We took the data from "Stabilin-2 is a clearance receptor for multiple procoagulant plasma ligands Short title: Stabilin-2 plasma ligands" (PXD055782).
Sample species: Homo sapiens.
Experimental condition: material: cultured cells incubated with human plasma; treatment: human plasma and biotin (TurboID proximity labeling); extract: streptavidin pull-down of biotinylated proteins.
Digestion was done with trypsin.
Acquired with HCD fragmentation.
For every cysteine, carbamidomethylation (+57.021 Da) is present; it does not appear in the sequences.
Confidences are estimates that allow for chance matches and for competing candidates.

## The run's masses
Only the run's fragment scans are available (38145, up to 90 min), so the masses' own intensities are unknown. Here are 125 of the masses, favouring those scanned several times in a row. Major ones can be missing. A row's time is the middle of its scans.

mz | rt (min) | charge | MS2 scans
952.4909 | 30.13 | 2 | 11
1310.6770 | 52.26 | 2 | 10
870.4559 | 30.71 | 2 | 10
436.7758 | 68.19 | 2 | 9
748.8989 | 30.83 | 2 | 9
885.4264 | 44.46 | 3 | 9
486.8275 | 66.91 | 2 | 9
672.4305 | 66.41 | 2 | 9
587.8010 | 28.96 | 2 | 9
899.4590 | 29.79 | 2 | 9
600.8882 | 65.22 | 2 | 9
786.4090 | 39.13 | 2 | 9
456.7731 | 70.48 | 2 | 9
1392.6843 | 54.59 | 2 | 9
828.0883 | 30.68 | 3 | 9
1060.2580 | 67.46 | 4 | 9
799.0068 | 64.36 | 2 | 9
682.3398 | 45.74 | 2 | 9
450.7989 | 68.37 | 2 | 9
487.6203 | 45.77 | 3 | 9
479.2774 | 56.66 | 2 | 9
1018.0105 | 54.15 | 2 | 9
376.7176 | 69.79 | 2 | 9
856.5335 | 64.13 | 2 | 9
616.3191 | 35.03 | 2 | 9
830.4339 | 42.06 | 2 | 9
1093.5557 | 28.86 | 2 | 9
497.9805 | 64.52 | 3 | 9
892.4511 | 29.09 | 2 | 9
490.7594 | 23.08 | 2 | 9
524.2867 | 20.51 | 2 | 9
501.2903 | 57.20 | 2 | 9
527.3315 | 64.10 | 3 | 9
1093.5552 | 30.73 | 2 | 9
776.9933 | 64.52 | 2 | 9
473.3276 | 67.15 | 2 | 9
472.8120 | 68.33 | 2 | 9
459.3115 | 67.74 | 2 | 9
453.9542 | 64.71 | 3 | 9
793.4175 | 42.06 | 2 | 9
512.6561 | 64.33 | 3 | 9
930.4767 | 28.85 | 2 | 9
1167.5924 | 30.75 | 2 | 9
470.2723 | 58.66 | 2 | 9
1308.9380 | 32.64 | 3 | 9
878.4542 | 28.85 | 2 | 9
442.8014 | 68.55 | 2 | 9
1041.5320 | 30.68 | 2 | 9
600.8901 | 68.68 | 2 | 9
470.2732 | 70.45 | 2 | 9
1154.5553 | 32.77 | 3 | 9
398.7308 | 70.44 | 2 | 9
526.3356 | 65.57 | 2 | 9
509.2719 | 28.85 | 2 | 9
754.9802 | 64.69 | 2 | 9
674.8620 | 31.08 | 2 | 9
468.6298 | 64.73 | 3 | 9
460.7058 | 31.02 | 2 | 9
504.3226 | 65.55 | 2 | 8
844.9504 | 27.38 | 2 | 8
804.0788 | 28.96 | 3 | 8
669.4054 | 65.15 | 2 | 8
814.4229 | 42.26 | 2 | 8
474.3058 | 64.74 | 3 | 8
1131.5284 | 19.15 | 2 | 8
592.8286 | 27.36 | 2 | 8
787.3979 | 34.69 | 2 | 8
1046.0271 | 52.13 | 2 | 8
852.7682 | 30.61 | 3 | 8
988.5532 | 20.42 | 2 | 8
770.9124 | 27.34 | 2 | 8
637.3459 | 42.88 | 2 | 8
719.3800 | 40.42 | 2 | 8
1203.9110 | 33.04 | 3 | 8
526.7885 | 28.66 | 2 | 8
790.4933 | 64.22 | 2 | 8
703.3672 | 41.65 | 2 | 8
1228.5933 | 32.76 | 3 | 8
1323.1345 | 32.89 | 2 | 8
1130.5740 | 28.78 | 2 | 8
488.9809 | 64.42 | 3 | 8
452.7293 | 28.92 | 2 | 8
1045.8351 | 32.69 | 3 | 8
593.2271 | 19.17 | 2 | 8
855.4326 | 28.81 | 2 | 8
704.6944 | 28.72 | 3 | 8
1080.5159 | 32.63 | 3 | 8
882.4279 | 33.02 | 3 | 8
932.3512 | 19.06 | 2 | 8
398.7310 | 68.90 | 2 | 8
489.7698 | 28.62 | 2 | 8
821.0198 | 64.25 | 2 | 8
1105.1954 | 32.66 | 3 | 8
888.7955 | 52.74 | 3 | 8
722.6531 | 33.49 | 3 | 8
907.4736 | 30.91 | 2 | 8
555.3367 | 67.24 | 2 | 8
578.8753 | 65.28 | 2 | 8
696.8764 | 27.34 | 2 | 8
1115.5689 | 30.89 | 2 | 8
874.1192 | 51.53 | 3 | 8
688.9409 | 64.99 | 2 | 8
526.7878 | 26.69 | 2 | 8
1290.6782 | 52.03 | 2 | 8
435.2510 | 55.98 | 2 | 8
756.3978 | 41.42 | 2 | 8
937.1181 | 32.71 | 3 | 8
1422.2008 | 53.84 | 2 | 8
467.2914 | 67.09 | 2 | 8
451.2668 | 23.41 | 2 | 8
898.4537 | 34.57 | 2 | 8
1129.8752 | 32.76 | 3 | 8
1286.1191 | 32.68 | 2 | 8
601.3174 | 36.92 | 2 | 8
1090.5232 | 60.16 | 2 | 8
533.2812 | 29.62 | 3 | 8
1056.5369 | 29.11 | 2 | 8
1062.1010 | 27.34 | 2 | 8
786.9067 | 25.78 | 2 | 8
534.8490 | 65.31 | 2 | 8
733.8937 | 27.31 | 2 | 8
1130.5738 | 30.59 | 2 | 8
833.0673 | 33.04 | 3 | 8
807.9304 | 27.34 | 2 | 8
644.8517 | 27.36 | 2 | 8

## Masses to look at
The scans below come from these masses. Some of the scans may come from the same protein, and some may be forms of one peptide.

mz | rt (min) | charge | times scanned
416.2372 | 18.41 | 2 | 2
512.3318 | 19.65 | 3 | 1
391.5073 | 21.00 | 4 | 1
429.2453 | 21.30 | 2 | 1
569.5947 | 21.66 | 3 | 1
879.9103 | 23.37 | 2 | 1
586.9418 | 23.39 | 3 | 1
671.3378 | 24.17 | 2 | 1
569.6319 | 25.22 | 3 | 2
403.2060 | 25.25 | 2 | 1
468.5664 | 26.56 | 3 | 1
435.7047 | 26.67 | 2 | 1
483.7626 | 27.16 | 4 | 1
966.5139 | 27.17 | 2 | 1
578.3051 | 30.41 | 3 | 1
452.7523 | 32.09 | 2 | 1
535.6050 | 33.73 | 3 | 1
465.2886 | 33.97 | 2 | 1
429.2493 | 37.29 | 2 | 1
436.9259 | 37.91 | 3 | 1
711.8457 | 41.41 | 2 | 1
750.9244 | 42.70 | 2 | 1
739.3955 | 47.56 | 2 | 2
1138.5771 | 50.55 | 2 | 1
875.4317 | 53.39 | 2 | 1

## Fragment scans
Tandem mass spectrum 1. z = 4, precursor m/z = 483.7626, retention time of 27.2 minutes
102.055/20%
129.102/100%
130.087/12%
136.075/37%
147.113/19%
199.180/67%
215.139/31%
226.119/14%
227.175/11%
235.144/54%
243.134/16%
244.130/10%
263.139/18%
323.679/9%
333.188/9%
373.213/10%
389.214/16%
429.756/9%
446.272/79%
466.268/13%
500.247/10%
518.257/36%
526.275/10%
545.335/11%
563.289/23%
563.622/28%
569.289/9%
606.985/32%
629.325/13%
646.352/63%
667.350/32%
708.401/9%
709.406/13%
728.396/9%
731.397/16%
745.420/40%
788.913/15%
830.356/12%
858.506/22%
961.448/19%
Peak assignments:
102.06,imm. E
129.10,y1-H2O
130.09,y1-NH3
147.11,y1
199.18,a2
215.14,internal LE-CO
227.18,b2
243.13,internal LE
244.13,internal DK
323.68,y5^2+
373.21,y6^2+
389.21,y3
429.76,y7^2+
500.25,y4-H2O
518.26,y4
526.28,y14^3+
569.29,y15^3+
606.99,y16^3+
629.33,y5-NH3
646.35,y5
667.35,y12^2+
728.40,y6-NH3
731.40,y13^2+
745.42,y6
788.91,y14^2+
858.51,y7
Rank 1: ILEDKGTSTELVKENQK
Assignment confidence: very strong
Source protein: Cell cycle progression protein 1 (CCPG1, Q9ULG6)

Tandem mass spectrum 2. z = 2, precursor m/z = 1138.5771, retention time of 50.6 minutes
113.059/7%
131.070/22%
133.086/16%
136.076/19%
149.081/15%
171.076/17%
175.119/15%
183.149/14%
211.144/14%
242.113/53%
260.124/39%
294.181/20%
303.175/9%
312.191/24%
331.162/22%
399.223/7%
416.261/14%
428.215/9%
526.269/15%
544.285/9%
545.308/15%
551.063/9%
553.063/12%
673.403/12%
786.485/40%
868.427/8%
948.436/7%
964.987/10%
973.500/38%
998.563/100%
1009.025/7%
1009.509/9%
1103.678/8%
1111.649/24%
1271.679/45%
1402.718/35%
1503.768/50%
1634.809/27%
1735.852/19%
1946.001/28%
Peak assignments:
171.08,b2-H2O
175.12,y1
183.15,internal PL-CO
211.14,internal PL
242.11,b3-H2O
260.12,b3
294.18,internal PLT-H2O
303.18,y2
312.19,internal PLT
331.16,b4
416.26,y3
428.22,b5
545.31,y4
673.40,y5
786.49,y6
868.43,y14^2+
964.99,y16-NH3^2+
973.50,y16^2+
998.56,y8
1009.03,y17^2+
1111.65,y9
1271.68,y10
1402.72,y11
1503.77,y12
1634.81,y13
1735.85,y14
1946.00,y16
Rank 1: STAAPLTMTMCLPDLKEIQR
Assignment confidence: very strong
Source protein: GDP-fucose protein O-fucosyltransferase 1 (POFUT1, Q9H488)

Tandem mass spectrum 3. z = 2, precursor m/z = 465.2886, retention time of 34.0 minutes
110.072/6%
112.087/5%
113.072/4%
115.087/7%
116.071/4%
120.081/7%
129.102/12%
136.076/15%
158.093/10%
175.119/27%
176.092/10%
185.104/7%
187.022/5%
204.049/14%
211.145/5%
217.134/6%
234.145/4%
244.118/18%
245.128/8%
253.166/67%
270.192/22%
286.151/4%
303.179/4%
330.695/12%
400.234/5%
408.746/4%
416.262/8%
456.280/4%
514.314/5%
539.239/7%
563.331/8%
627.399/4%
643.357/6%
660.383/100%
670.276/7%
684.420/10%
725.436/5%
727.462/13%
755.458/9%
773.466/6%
Peak assignments:
112.09,imm. R-NH3
120.08,imm. F
158.09,y1-NH3
175.12,y1
217.13,internal PF-CO
245.13,internal PF
253.17,b2-NH3
270.19,b2
286.15,y3-NH3
303.18,y3
330.70,y6^2+
400.23,y7-NH3^2+
408.75,y7^2+
416.26,y4
456.28,prec-H2O^2+
514.31,b4
563.33,y5
627.40,b5
643.36,y6-NH3
660.38,y6
684.42,b6
727.46,a7
755.46,b7
Rank 1: LRPFLGAR
Assignment confidence: very strong
Source protein: Transmembrane protein 131 (TMEM131, Q92545)

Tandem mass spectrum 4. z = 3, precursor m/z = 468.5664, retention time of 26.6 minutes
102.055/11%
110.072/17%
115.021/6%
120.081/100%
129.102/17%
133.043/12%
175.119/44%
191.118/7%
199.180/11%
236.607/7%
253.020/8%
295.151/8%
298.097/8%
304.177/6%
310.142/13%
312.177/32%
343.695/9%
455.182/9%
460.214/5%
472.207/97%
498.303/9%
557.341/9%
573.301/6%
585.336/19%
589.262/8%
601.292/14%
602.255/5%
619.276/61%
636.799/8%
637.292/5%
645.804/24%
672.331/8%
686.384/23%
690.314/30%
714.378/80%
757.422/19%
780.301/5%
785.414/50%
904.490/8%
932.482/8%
Peak assignments:
102.06,imm. E
110.07,imm. H
120.08,imm. F
133.04,imm. C(cam)
175.12,y1
199.18,a2
236.61,y3^2+
295.15,y2-NH3
298.10,internal CH
310.14,y4^2+
312.18,y2
455.18,y3-NH3
472.21,y3
498.30,b4
557.34,a5
585.34,b5
589.26,y9^2+
602.26,y4-NH3
619.28,y4
636.80,y10-H2O^2+
637.29,y10-NH3^2+
645.80,y10^2+
686.38,a6
690.31,y5
714.38,b6
757.42,a7
785.41,b7
904.49,a8
932.48,b8
Rank 1: LLRDSEAFCHR
Assignment confidence: very strong
Source protein: Cartilage-associated protein (CRTAP, O75718)

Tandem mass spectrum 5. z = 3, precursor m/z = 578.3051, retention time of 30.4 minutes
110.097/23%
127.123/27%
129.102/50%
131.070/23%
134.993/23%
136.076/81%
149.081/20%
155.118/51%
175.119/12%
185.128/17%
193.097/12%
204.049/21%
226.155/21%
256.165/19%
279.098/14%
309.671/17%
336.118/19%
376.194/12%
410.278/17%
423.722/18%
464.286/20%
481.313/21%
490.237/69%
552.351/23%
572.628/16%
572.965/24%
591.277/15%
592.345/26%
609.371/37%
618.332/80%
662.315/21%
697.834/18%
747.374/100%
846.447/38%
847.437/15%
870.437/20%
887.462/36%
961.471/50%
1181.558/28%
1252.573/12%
Peak assignments:
127.12,a1
136.08,imm. Y
155.12,b1
175.12,y1
185.13,internal AL
226.16,b2
256.17,internal ALA
279.10,internal YD
309.67,y5^2+
336.12,internal GYD
376.19,y3
410.28,b4
423.72,y7^2+
464.29,b5-NH3
481.31,b5
490.24,y4
552.35,b6
572.63,prec-NH3^3+
572.97,prec-NH3^3+ isotope
591.28,y10^2+
592.35,b7-NH3
609.37,b7
618.33,y5
662.32,y12^2+
697.83,y13^2+
747.37,y6
846.45,y7
870.44,b9-NH3
887.46,b9
961.47,y8
1181.56,y10
Rank 1: [+26.0157]-KALAAAGYDVEKNNSR
Assignment confidence: strong
Source protein: Histone H1.4 (H1-4, P10412) (or a close relative)

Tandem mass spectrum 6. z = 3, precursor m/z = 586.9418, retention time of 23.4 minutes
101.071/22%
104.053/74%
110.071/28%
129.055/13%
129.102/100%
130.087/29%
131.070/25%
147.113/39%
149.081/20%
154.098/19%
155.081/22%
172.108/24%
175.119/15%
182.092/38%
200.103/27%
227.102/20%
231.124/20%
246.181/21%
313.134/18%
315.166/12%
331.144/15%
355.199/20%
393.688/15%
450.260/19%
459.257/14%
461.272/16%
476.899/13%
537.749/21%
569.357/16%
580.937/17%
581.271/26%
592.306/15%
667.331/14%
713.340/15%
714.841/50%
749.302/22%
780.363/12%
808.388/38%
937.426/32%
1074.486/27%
Peak assignments:
101.07,a1
104.05,imm. M
110.07,imm. H
129.10,y1-H2O
130.09,y1-NH3
147.11,y1
172.11,a2
182.09,b2-H2O
200.10,b2
227.10,internal PE
246.18,y2
313.13,b3-H2O
315.17,internal SQV
331.14,b3
355.20,internal PEK
461.27,y4
476.90,y12^3+
537.75,y9^2+
580.94,prec-H2O^3+
581.27,prec-NH3^3+
714.84,y12^2+
780.36,y13^2+
808.39,y7
937.43,y8
1074.49,y9
Rank 1: QAMPEKHESEMSQVK
Assignment confidence: very strong
Source protein: Transmembrane protein 131 (TMEM131, Q92545)

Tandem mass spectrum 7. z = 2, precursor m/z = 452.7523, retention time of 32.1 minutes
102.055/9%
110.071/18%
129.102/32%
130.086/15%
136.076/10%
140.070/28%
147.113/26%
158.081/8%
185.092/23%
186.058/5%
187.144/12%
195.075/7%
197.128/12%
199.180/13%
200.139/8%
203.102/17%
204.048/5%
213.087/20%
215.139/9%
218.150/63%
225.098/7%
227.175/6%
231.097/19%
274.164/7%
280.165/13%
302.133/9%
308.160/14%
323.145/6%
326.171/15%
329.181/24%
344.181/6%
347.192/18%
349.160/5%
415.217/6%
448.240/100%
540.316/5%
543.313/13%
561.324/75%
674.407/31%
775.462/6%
Peak assignments:
102.06,a1
129.10,y1-H2O
130.09,y1-NH3
147.11,y1
187.14,internal TL-CO
197.13,internal TL-H2O
199.18,internal LL-CO
200.14,y2-H2O
203.10,a2
213.09,b2-H2O
215.14,internal TL
218.15,y2
227.18,internal LL
231.10,b2
302.13,internal TEA
326.17,b3-H2O
329.18,y3-H2O
344.18,b3
347.19,y3
415.22,internal LTEA
448.24,y4
543.31,y5-H2O
561.32,y5
674.41,y6
775.46,y7
Rank 1: ETLLTEAK
Assignment confidence: very strong
Source protein: Cell cycle progression protein 1 (CCPG1, Q9ULG6)

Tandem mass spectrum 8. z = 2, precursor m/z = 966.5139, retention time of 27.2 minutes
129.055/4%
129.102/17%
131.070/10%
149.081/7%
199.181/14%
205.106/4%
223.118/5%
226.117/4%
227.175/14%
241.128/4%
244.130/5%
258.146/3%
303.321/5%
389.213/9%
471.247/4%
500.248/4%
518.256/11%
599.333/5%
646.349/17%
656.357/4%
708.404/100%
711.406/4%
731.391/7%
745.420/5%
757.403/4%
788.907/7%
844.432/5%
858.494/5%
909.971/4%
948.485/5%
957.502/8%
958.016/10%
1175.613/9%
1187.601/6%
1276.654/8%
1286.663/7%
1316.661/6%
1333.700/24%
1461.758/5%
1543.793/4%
Same neutral mass as scan 1, in a different charge state and at about the same time. Recurring here: that scan's b2, y3, y4, y5, y6, y7, y13^2+ and y14^2+.
Peak assignments:
129.10,y1-H2O
199.18,a2
227.18,b2
258.15,y2-NH3
389.21,y3
471.25,b4
500.25,y4-H2O
518.26,y4
599.33,b5
646.35,y5
656.36,b6
731.39,y13^2+
745.42,y6
757.40,b7
788.91,y14^2+
844.43,b8
858.49,y7
909.97,y16^2+
957.50,prec-H2O^2+
958.02,prec-NH3^2+
1175.61,y10
1187.60,b11
1276.65,y11
1286.66,b12
1316.66,y12-NH3
1333.70,y12
1461.76,y13
1543.79,b14
Rank 1: ILEDKGTSTELVKENQK
Assignment confidence: very strong
Source protein: Cell cycle progression protein 1 (CCPG1, Q9ULG6)

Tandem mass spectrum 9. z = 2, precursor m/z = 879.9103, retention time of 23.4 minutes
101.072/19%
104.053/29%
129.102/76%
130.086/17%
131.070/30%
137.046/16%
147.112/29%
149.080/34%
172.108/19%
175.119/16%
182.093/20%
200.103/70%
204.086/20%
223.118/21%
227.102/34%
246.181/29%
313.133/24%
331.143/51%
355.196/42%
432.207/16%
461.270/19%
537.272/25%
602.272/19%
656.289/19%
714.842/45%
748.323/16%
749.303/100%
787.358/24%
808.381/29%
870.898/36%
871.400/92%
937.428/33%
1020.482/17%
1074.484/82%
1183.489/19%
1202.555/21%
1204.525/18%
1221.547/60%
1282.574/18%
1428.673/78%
Same neutral mass as scan 6, at another charge and at about the same time. The peaks in common include scan 6's b3, y1, y2, y4, y7, y8, y9 and y12^2+.
Peak assignments:
101.07,a1
104.05,imm. M
129.10,y1-H2O
130.09,y1-NH3
147.11,y1
172.11,a2
182.09,b2-H2O
200.10,b2
227.10,internal PE
246.18,y2
313.13,b3-H2O
331.14,b3
355.20,internal PEK
461.27,y4
714.84,y12^2+
748.32,b13-H2O^2+
808.38,y7
870.90,prec-H2O^2+
871.40,prec-NH3^2+
937.43,y8
1074.48,y9
1428.67,y12
Rank 1: QAMPEKHESEMSQVK
Assignment confidence: very strong
Source protein: Transmembrane protein 131 (TMEM131, Q92545)

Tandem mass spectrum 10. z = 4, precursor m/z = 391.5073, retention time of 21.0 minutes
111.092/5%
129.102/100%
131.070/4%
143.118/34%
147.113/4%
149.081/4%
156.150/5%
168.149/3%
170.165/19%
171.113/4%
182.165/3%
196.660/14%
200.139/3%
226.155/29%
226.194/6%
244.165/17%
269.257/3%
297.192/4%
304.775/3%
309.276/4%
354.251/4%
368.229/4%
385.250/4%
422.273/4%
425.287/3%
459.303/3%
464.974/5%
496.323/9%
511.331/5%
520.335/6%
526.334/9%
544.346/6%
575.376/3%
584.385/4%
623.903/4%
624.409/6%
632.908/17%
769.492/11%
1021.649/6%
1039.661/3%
Peak assignments:
129.10,y1-H2O
143.12,a2
147.11,y1
171.11,b2
226.16,y2-H2O
244.17,y2
297.19,internal PKA
354.25,y3-H2O
368.23,internal PKAA
385.25,y7^2+
422.27,y12^3+
425.29,y4-H2O
464.97,y13^3+
496.32,internal PKAAK
511.33,y10-H2O^2+
520.34,y10^2+
526.33,y5-H2O
544.35,y5
575.38,y11-H2O^2+
584.39,y11^2+
623.90,y12-H2O^2+
624.41,y12-H2O^2+ isotope
632.91,y12^2+
769.49,y7
1021.65,y10-H2O
1039.66,y10
Rank 1: AVKPKAAKPKTAKPK
Assignment confidence: very strong
Source protein: Histone H1.4 (H1-4, P10412)

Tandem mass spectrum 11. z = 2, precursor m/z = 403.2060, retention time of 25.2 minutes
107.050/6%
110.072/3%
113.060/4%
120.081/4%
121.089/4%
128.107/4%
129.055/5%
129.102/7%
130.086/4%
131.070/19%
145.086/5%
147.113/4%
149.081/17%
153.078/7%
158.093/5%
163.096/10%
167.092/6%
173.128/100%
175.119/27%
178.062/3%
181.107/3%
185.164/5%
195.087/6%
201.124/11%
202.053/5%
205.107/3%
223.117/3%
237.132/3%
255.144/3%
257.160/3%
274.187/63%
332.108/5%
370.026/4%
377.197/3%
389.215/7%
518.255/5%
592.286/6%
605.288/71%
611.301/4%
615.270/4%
Peak assignments:
158.09,y1-NH3
173.13,a2
175.12,y1
201.12,b2
257.16,y2-NH3
274.19,y2
332.11,internal SED
389.22,y3
518.26,y4
605.29,y5
Rank 1: SLSEDVR
Assignment confidence: very strong
Source protein: Transmembrane protein 131 (TMEM131, Q92545) (or a close relative)

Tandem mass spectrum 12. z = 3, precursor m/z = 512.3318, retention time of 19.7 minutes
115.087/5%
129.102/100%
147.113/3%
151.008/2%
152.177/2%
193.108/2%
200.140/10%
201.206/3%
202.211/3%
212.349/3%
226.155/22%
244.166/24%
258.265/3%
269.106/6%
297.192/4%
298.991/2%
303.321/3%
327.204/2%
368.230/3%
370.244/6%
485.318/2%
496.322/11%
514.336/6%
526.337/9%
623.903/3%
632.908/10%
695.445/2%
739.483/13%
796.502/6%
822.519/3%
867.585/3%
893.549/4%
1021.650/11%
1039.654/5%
Peak assignments:
115.09,a2
129.10,y1-H2O
147.11,y1
226.16,y2-H2O
244.17,y2
297.19,internal AKP
327.20,internal PKT
368.23,b4
370.24,y7^2+
496.32,b5
514.34,y5
526.34,internal PKTAK
623.90,y12-H2O^2+
632.91,y12^2+
739.48,y7
796.50,b8
867.59,y8
893.55,b9
1021.65,b10
1039.65,y10
Rank 1: AAKPKTAKPKAAKPK
Assignment confidence: very strong
Source protein: Histone H1.4 (H1-4, P10412)

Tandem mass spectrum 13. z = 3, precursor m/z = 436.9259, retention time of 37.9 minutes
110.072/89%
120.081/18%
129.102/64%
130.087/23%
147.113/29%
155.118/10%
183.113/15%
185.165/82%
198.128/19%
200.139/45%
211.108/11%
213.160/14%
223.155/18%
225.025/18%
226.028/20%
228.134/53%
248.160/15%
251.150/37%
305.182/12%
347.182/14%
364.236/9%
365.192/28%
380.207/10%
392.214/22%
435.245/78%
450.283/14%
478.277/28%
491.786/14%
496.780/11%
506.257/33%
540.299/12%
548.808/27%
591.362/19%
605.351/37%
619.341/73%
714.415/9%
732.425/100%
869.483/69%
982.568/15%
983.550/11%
Peak assignments:
110.07,imm. H
129.10,y1-H2O
130.09,y1-NH3
147.11,y1
185.17,a2
200.14,internal LN-CO
213.16,b2
223.16,internal LH-CO
228.13,internal LN
248.16,y2
251.15,internal LH
305.18,y3
364.24,internal LHL
365.19,internal NLH
392.21,y4
435.25,y8^2+
478.28,internal LNLH
491.79,y9^2+
506.26,y5
540.30,y10-NH3^2+
548.81,y10^2+
605.35,y11^2+
619.34,y6
714.42,y7-H2O
732.43,y7
869.48,y8
982.57,y9
Rank 1: VLNLHLLNSGTK
Assignment confidence: very strong
Source protein: Transmembrane protein 131 (TMEM131, Q92545)

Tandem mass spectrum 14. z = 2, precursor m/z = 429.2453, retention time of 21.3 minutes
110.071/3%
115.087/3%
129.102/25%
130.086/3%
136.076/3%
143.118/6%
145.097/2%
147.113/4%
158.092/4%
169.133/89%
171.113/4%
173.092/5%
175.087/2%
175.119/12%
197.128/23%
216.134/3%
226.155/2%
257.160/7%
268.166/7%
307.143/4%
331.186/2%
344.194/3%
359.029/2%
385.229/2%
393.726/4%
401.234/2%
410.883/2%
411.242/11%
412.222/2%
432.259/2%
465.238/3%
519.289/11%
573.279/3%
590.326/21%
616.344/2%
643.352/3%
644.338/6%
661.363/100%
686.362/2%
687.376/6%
Peak assignments:
143.12,internal VA-CO
158.09,y1-NH3
169.13,a2
171.11,internal VA
175.12,y1
197.13,b2
216.13,internal SK
268.17,b3
331.19,y6^2+
432.26,y3
519.29,y4
590.33,y5
643.35,y6-H2O
644.34,y6-NH3
661.36,y6
Rank 1: [+26.0157]-AVAASKER
Assignment confidence: very weak
Source protein: Histone H1.4 (H1-4, P10412) (or a close relative), if the peptide is right

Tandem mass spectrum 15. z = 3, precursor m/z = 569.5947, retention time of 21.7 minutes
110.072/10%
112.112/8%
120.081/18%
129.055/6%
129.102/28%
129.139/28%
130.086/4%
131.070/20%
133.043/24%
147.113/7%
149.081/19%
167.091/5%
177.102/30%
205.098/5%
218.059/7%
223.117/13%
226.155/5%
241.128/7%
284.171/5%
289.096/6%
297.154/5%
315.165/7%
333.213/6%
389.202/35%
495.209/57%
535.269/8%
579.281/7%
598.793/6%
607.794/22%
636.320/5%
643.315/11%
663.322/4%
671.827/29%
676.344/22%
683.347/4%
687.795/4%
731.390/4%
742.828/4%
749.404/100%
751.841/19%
Peak assignments:
110.07,imm. H
120.08,imm. F
129.10,y1-H2O
130.09,y1-NH3
133.04,imm. C(cam)
147.11,y1
177.10,a2
205.10,b2
241.13,y5-H2O^2+
284.17,y2
289.10,internal CGA
579.28,y12^2+
598.79,y13-H2O^2+
607.79,y13^2+
643.32,y14^2+
671.83,y15^2+
683.35,y7
742.83,y16-H2O^2+
751.84,y16^2+
Rank 1: GFCGAGGSSSRPSAGSHK
Assignment confidence: strong
Source protein: Transmembrane protein 131 (TMEM131, Q92545)

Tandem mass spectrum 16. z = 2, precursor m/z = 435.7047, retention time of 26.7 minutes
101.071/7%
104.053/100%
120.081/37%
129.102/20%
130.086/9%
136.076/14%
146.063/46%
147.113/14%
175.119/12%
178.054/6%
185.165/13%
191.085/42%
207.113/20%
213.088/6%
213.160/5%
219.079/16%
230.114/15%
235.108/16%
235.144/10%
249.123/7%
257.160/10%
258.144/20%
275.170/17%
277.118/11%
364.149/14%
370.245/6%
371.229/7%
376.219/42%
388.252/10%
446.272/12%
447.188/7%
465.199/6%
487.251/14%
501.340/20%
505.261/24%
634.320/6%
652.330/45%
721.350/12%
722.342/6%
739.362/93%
Peak assignments:
101.07,imm. Q
104.05,imm. M
120.08,imm. F
129.10,y1-H2O
130.09,y1-NH3
147.11,y1
191.09,a2
207.11,internal SF-CO
219.08,b2
230.11,internal TQ
235.11,internal SF
249.12,internal FE-CO
257.16,y2-H2O
258.14,y2-NH3
275.17,y2
277.12,internal FE
364.15,internal SFE
376.22,y3
465.20,internal SFET
487.25,y4-H2O
505.26,y4
634.32,y5-H2O
652.33,y5
721.35,y6-H2O
722.34,y6-NH3
739.36,y6
Rank 1: MSFETQK
Assignment confidence: very strong
Source protein: Cell cycle progression protein 1 (CCPG1, Q9ULG6)

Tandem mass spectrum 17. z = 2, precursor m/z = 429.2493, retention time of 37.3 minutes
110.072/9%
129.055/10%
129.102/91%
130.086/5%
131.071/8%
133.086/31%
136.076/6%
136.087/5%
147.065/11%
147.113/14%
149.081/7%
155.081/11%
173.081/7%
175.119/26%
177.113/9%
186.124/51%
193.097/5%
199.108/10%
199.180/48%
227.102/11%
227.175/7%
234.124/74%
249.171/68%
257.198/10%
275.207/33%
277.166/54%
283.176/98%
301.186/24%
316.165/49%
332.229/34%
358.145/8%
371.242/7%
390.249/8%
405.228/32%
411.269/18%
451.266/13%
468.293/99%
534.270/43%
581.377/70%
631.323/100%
Peak assignments:
175.12,y1
199.18,a2
227.18,b2
316.17,y5^2+
358.15,internal PEM
405.23,y3
534.27,y4
631.32,y5
Rank 1: LLPEMVR
Assignment confidence: weak
Source protein: GDP-fucose protein O-fucosyltransferase 2 (POFUT2, Q9Y2G5), if the peptide is right

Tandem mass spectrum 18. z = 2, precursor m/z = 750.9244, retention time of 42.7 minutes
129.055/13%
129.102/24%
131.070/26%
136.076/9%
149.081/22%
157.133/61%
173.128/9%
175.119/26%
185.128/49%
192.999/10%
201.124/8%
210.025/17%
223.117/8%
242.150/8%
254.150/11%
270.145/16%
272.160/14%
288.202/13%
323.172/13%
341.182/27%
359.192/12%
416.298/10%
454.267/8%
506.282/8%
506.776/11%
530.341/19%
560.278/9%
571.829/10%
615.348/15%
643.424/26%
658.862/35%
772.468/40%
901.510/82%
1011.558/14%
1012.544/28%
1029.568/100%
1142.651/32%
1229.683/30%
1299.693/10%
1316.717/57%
Peak assignments:
157.13,a2
173.13,internal LS-CO
175.12,y1
185.13,b2
201.12,internal LS
242.15,internal LQ
254.15,b3-H2O
272.16,b3
288.20,y2
341.18,b4-H2O
359.19,b4
416.30,y3
454.27,b5-H2O
506.28,y8-H2O^2+
506.78,y8-NH3^2+
530.34,y4
571.83,y9^2+
615.35,y10^2+
643.42,y5
658.86,y11^2+
772.47,y6
901.51,y7
1011.56,y8-H2O
1012.54,y8-NH3
1029.57,y8
1142.65,y9
1229.68,y10
1299.69,y11-NH3
1316.72,y11
Rank 1: ALSSLQEELNKLR
Assignment confidence: very strong
Source protein: Cell cycle progression protein 1 (CCPG1, Q9ULG6)

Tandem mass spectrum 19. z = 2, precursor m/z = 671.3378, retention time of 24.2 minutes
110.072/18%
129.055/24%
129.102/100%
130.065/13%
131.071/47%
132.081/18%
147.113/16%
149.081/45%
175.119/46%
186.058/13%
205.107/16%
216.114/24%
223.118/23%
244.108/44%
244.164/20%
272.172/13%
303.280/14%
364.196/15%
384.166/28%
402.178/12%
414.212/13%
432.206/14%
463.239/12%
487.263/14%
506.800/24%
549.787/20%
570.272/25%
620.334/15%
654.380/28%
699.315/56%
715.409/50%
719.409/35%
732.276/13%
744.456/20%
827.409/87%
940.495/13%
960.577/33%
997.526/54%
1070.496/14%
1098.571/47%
Peak assignments:
110.07,imm. H
175.12,y1
216.11,a2
244.11,b2
384.17,b4-H2O
402.18,b4
414.21,y7^2+
549.79,y10^2+
570.27,y5
699.32,y6
827.41,y7
940.50,y8
997.53,y9
1098.57,y10
Rank 1: GWTGIKENSGHR
Assignment confidence: very strong
Source protein: Transmembrane protein 131 (TMEM131, Q92545)

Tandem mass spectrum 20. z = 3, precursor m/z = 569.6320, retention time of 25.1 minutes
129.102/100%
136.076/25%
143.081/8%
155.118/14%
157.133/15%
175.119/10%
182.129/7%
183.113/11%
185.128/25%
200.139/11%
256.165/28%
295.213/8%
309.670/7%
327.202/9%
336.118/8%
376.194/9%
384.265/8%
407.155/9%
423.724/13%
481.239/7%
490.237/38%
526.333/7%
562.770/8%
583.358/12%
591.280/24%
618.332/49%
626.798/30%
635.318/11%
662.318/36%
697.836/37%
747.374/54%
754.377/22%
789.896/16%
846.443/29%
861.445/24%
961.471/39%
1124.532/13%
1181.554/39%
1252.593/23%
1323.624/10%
Compared with scan 5, the neutral mass is about 26.02 Da lighter. Recurring here: that scan's y6, y7, y7^2+, y8, y10, y10^2+, y12^2+ and y13^2+. Shifted by that mass: scan 5's b2 to 200.14, b4 to 384.27, b6 to 526.33, b7 to 583.36, b9 to 861.45.
Peak assignments:
136.08,imm. Y
143.08,internal AA
157.13,internal AL-CO
175.12,y1
182.13,b2-H2O
183.11,b2-NH3
185.13,internal AL
200.14,b2
256.17,internal ALA
295.21,b3-H2O
309.67,y5^2+
327.20,internal ALAA
336.12,internal GYD
376.19,y3
384.27,b4
407.16,internal AGYD
423.72,y7^2+
481.24,y8^2+
490.24,y4
526.33,b6
562.77,y9^2+
583.36,b7
591.28,y10^2+
618.33,y5
626.80,y11^2+
662.32,y12^2+
697.84,y13^2+
747.37,y6
754.38,y14^2+
789.90,y15^2+
846.44,y7
861.45,b9
961.47,y8
1124.53,y9
1181.55,y10
1252.59,y11
1323.62,y12
Rank 1: KALAAAGYDVEKNNSR
Assignment confidence: very strong
Source protein: Histone H1.4 (H1-4, P10412) (or a close relative)

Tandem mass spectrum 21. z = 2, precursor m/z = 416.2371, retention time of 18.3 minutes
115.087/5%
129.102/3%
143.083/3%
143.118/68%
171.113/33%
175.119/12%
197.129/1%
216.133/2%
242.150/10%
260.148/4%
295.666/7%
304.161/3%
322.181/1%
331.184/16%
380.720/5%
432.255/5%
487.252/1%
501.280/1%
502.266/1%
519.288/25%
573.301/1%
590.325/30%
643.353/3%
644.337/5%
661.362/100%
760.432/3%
Peak assignments:
115.09,internal AA-CO
143.08,internal AA
143.12,a2
171.11,b2
175.12,y1
216.13,internal SK
242.15,b3
260.15,y4^2+
295.67,y5^2+
304.16,y2
322.18,y6-H2O^2+
331.18,y6^2+
380.72,y7^2+
432.26,y3
501.28,y4-H2O
502.27,y4-NH3
519.29,y4
573.30,y5-NH3
590.33,y5
643.35,y6-H2O
644.34,y6-NH3
661.36,y6
760.43,y7
Rank 1: AVAASKER
Assignment confidence: very strong
Source protein: Histone H1.4 (H1-4, P10412) (or a close relative)

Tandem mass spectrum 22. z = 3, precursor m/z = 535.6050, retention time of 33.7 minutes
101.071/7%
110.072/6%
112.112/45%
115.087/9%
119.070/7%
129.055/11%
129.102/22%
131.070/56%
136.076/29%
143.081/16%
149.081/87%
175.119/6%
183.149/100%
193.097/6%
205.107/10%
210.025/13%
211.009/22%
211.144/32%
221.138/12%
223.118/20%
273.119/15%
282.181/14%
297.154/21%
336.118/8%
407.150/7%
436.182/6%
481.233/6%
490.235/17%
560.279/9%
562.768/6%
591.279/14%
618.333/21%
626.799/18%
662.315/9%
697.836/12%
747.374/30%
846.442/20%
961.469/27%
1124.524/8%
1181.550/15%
Compared with scan 5, the neutral mass is about 128.10 Da lighter. The peaks in common include scan 5's y5, y6, y7, y8, y10, y10^2+, y12^2+ and y13^2+. Shifted by that mass: scan 5's b4 to 282.18 (b3 here).
Peak assignments:
115.09,internal AA-CO
136.08,imm. Y
143.08,internal AA
175.12,y1
183.15,a2
211.14,b2
282.18,b3
336.12,internal GYD
481.23,y8^2+
490.24,y4
562.77,y9^2+
591.28,y10^2+
618.33,y5
626.80,y11^2+
662.32,y12^2+
697.84,y13^2+
747.37,y6
846.44,y7
961.47,y8
1124.52,y9
1181.55,y10
Rank 1: [+26.0157]-ALAAAGYDVEKNNSR
Assignment confidence: moderate
Source protein: Histone H1.4 (H1-4, P10412) (or a close relative), if the peptide is right

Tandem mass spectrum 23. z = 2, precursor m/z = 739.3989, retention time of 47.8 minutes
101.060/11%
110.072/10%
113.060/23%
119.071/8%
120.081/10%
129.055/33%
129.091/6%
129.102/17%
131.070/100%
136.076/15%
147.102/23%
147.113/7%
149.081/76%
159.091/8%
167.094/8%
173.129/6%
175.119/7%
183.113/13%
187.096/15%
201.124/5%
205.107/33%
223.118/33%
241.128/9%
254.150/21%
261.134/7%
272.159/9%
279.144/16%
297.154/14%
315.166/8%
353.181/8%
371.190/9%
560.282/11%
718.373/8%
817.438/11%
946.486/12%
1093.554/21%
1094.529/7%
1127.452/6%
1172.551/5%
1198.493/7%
Peak assignments:
120.08,imm. F
129.10,y1-H2O
147.11,y1
173.13,a2
183.11,b2-H2O
201.12,b2
254.15,b3-H2O
272.16,b3
718.37,y6
817.44,y7
946.49,y8
1093.55,y9
Rank 1: LSAIFEVNTDLQK
Assignment confidence: very strong
Source protein: Transmembrane protein 131 (TMEM131, Q92545)

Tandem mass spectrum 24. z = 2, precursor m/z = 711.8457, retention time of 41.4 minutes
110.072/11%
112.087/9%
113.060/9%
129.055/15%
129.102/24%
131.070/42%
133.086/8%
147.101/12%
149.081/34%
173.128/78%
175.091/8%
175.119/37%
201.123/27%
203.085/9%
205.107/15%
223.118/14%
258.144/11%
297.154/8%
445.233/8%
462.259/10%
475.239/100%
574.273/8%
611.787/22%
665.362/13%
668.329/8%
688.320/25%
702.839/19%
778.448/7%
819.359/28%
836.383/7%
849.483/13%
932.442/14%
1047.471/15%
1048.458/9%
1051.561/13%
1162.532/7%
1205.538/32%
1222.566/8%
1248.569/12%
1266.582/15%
Peak assignments:
112.09,imm. R-NH3
173.13,a2
175.12,y1
201.12,b2
258.14,b3
445.23,y3-NH3
462.26,y3
475.24,y7^2+
574.27,y4-NH3
611.79,y10^2+
668.33,y11^2+
688.32,y5-NH3
702.84,prec-H2O^2+
819.36,y6-NH3
836.38,y6
932.44,y7-NH3
1047.47,y8-NH3
1205.54,y10-NH3
1222.57,y10
1248.57,b11
Rank 1: SLGTDLMNEMRR
Assignment confidence: very strong
Source protein: Integrin beta-1 (ITGB1, P05556)

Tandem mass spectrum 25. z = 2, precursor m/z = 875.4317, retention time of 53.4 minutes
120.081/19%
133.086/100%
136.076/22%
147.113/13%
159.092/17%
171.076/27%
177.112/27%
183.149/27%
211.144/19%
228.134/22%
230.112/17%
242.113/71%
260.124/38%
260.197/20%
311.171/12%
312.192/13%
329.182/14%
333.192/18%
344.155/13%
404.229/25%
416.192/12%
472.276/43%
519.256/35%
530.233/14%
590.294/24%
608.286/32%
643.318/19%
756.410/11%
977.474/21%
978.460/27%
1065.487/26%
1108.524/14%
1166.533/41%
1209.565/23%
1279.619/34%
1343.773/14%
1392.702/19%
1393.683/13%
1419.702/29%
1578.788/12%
Against scan 2, this peptide measures about 526.29 Da lighter. Shared peaks include scan 2's b3. Shifted by that mass: that scan's y5 to 147.11 (y1 here), y6 to 260.20 (y2 here), y8 to 472.28 (y4 here), y12 to 977.47 (y8 here), y13 to 1108.52 (y9 here).
Peak assignments:
147.11,y1
171.08,b2-H2O
242.11,b3-H2O
260.12,b3
260.20,y2
312.19,internal PLT
472.28,y4
977.47,y8
1108.52,y9
1209.57,y10
1419.70,y12
Rank 1: STAAPLTMTMCLPDLK
Assignment confidence: very strong
Source protein: GDP-fucose protein O-fucosyltransferase 1 (POFUT1, Q9H488)

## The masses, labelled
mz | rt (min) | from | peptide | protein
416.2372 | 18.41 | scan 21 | AVAASKER | H1-4 (or a close relative)
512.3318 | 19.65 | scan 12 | AAKPKTAKPKAAKPK | H1-4
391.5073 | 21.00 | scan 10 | AVKPKAAKPKTAKPK | H1-4
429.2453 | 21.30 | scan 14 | [+26.0157]-AVAASKER (only a guess) | H1-4 (or a close relative), if the peptide is right
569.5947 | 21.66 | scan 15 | GFCGAGGSSSRPSAGSHK | TMEM131
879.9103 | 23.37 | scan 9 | QAMPEKHESEMSQVK | TMEM131
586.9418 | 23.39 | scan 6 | QAMPEKHESEMSQVK | TMEM131
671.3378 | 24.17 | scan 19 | GWTGIKENSGHR | TMEM131
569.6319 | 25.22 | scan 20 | KALAAAGYDVEKNNSR | H1-4 (or a close relative)
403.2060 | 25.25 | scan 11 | SLSEDVR | TMEM131 (or a close relative)
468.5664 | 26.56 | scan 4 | LLRDSEAFCHR | CRTAP
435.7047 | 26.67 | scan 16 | MSFETQK | CCPG1
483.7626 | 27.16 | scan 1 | ILEDKGTSTELVKENQK | CCPG1
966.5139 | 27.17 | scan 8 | ILEDKGTSTELVKENQK | CCPG1
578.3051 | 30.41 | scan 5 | [+26.0157]-KALAAAGYDVEKNNSR | H1-4 (or a close relative)
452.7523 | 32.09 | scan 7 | ETLLTEAK | CCPG1
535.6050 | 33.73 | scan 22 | [+26.0157]-ALAAAGYDVEKNNSR (uncertain) | H1-4 (or a close relative), if the peptide is right
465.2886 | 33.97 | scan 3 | LRPFLGAR | TMEM131
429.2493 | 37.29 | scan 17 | LLPEMVR (uncertain) | POFUT2, if the peptide is right
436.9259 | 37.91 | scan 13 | VLNLHLLNSGTK | TMEM131
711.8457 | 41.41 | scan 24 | SLGTDLMNEMRR | ITGB1
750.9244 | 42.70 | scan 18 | ALSSLQEELNKLR | CCPG1
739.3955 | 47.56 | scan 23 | LSAIFEVNTDLQK | TMEM131
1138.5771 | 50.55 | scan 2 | STAAPLTMTMCLPDLKEIQR | POFUT1
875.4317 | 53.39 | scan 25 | STAAPLTMTMCLPDLK | POFUT1

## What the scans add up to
- Scans 1, 7, 8, 16 and 18: 4 peptides of Cell cycle progression protein 1 (CCPG1, Q9ULG6). These scans cover residues 294-300, 320-332, 337-353 and 373-380 of its 757 residues.
- Scans 2 and 25: 2 peptides of GDP-fucose protein O-fucosyltransferase 1 (POFUT1, Q9H488). These scans cover residues 273-292 of its 388 residues.
- Scans 3, 6, 9, 11, 13, 15, 19 and 23: 7 peptides of Transmembrane protein 131 (TMEM131, Q92545). These scans cover residues 212-219, 342-353, 710-716, 790-814, 1195-1212 and 1449-1463 of its 1883 residues. 1 of the peptides could also come from a close relative.
- Scans 5, 10, 12, 20 and 21: 4 peptides of Histone H1.4 (H1-4, P10412). These scans cover residues 47-54, 64-79 and 193-212 of its 219 residues. 2 of the peptides could also come from a close relative. Scans 14 and 22 may belong here too.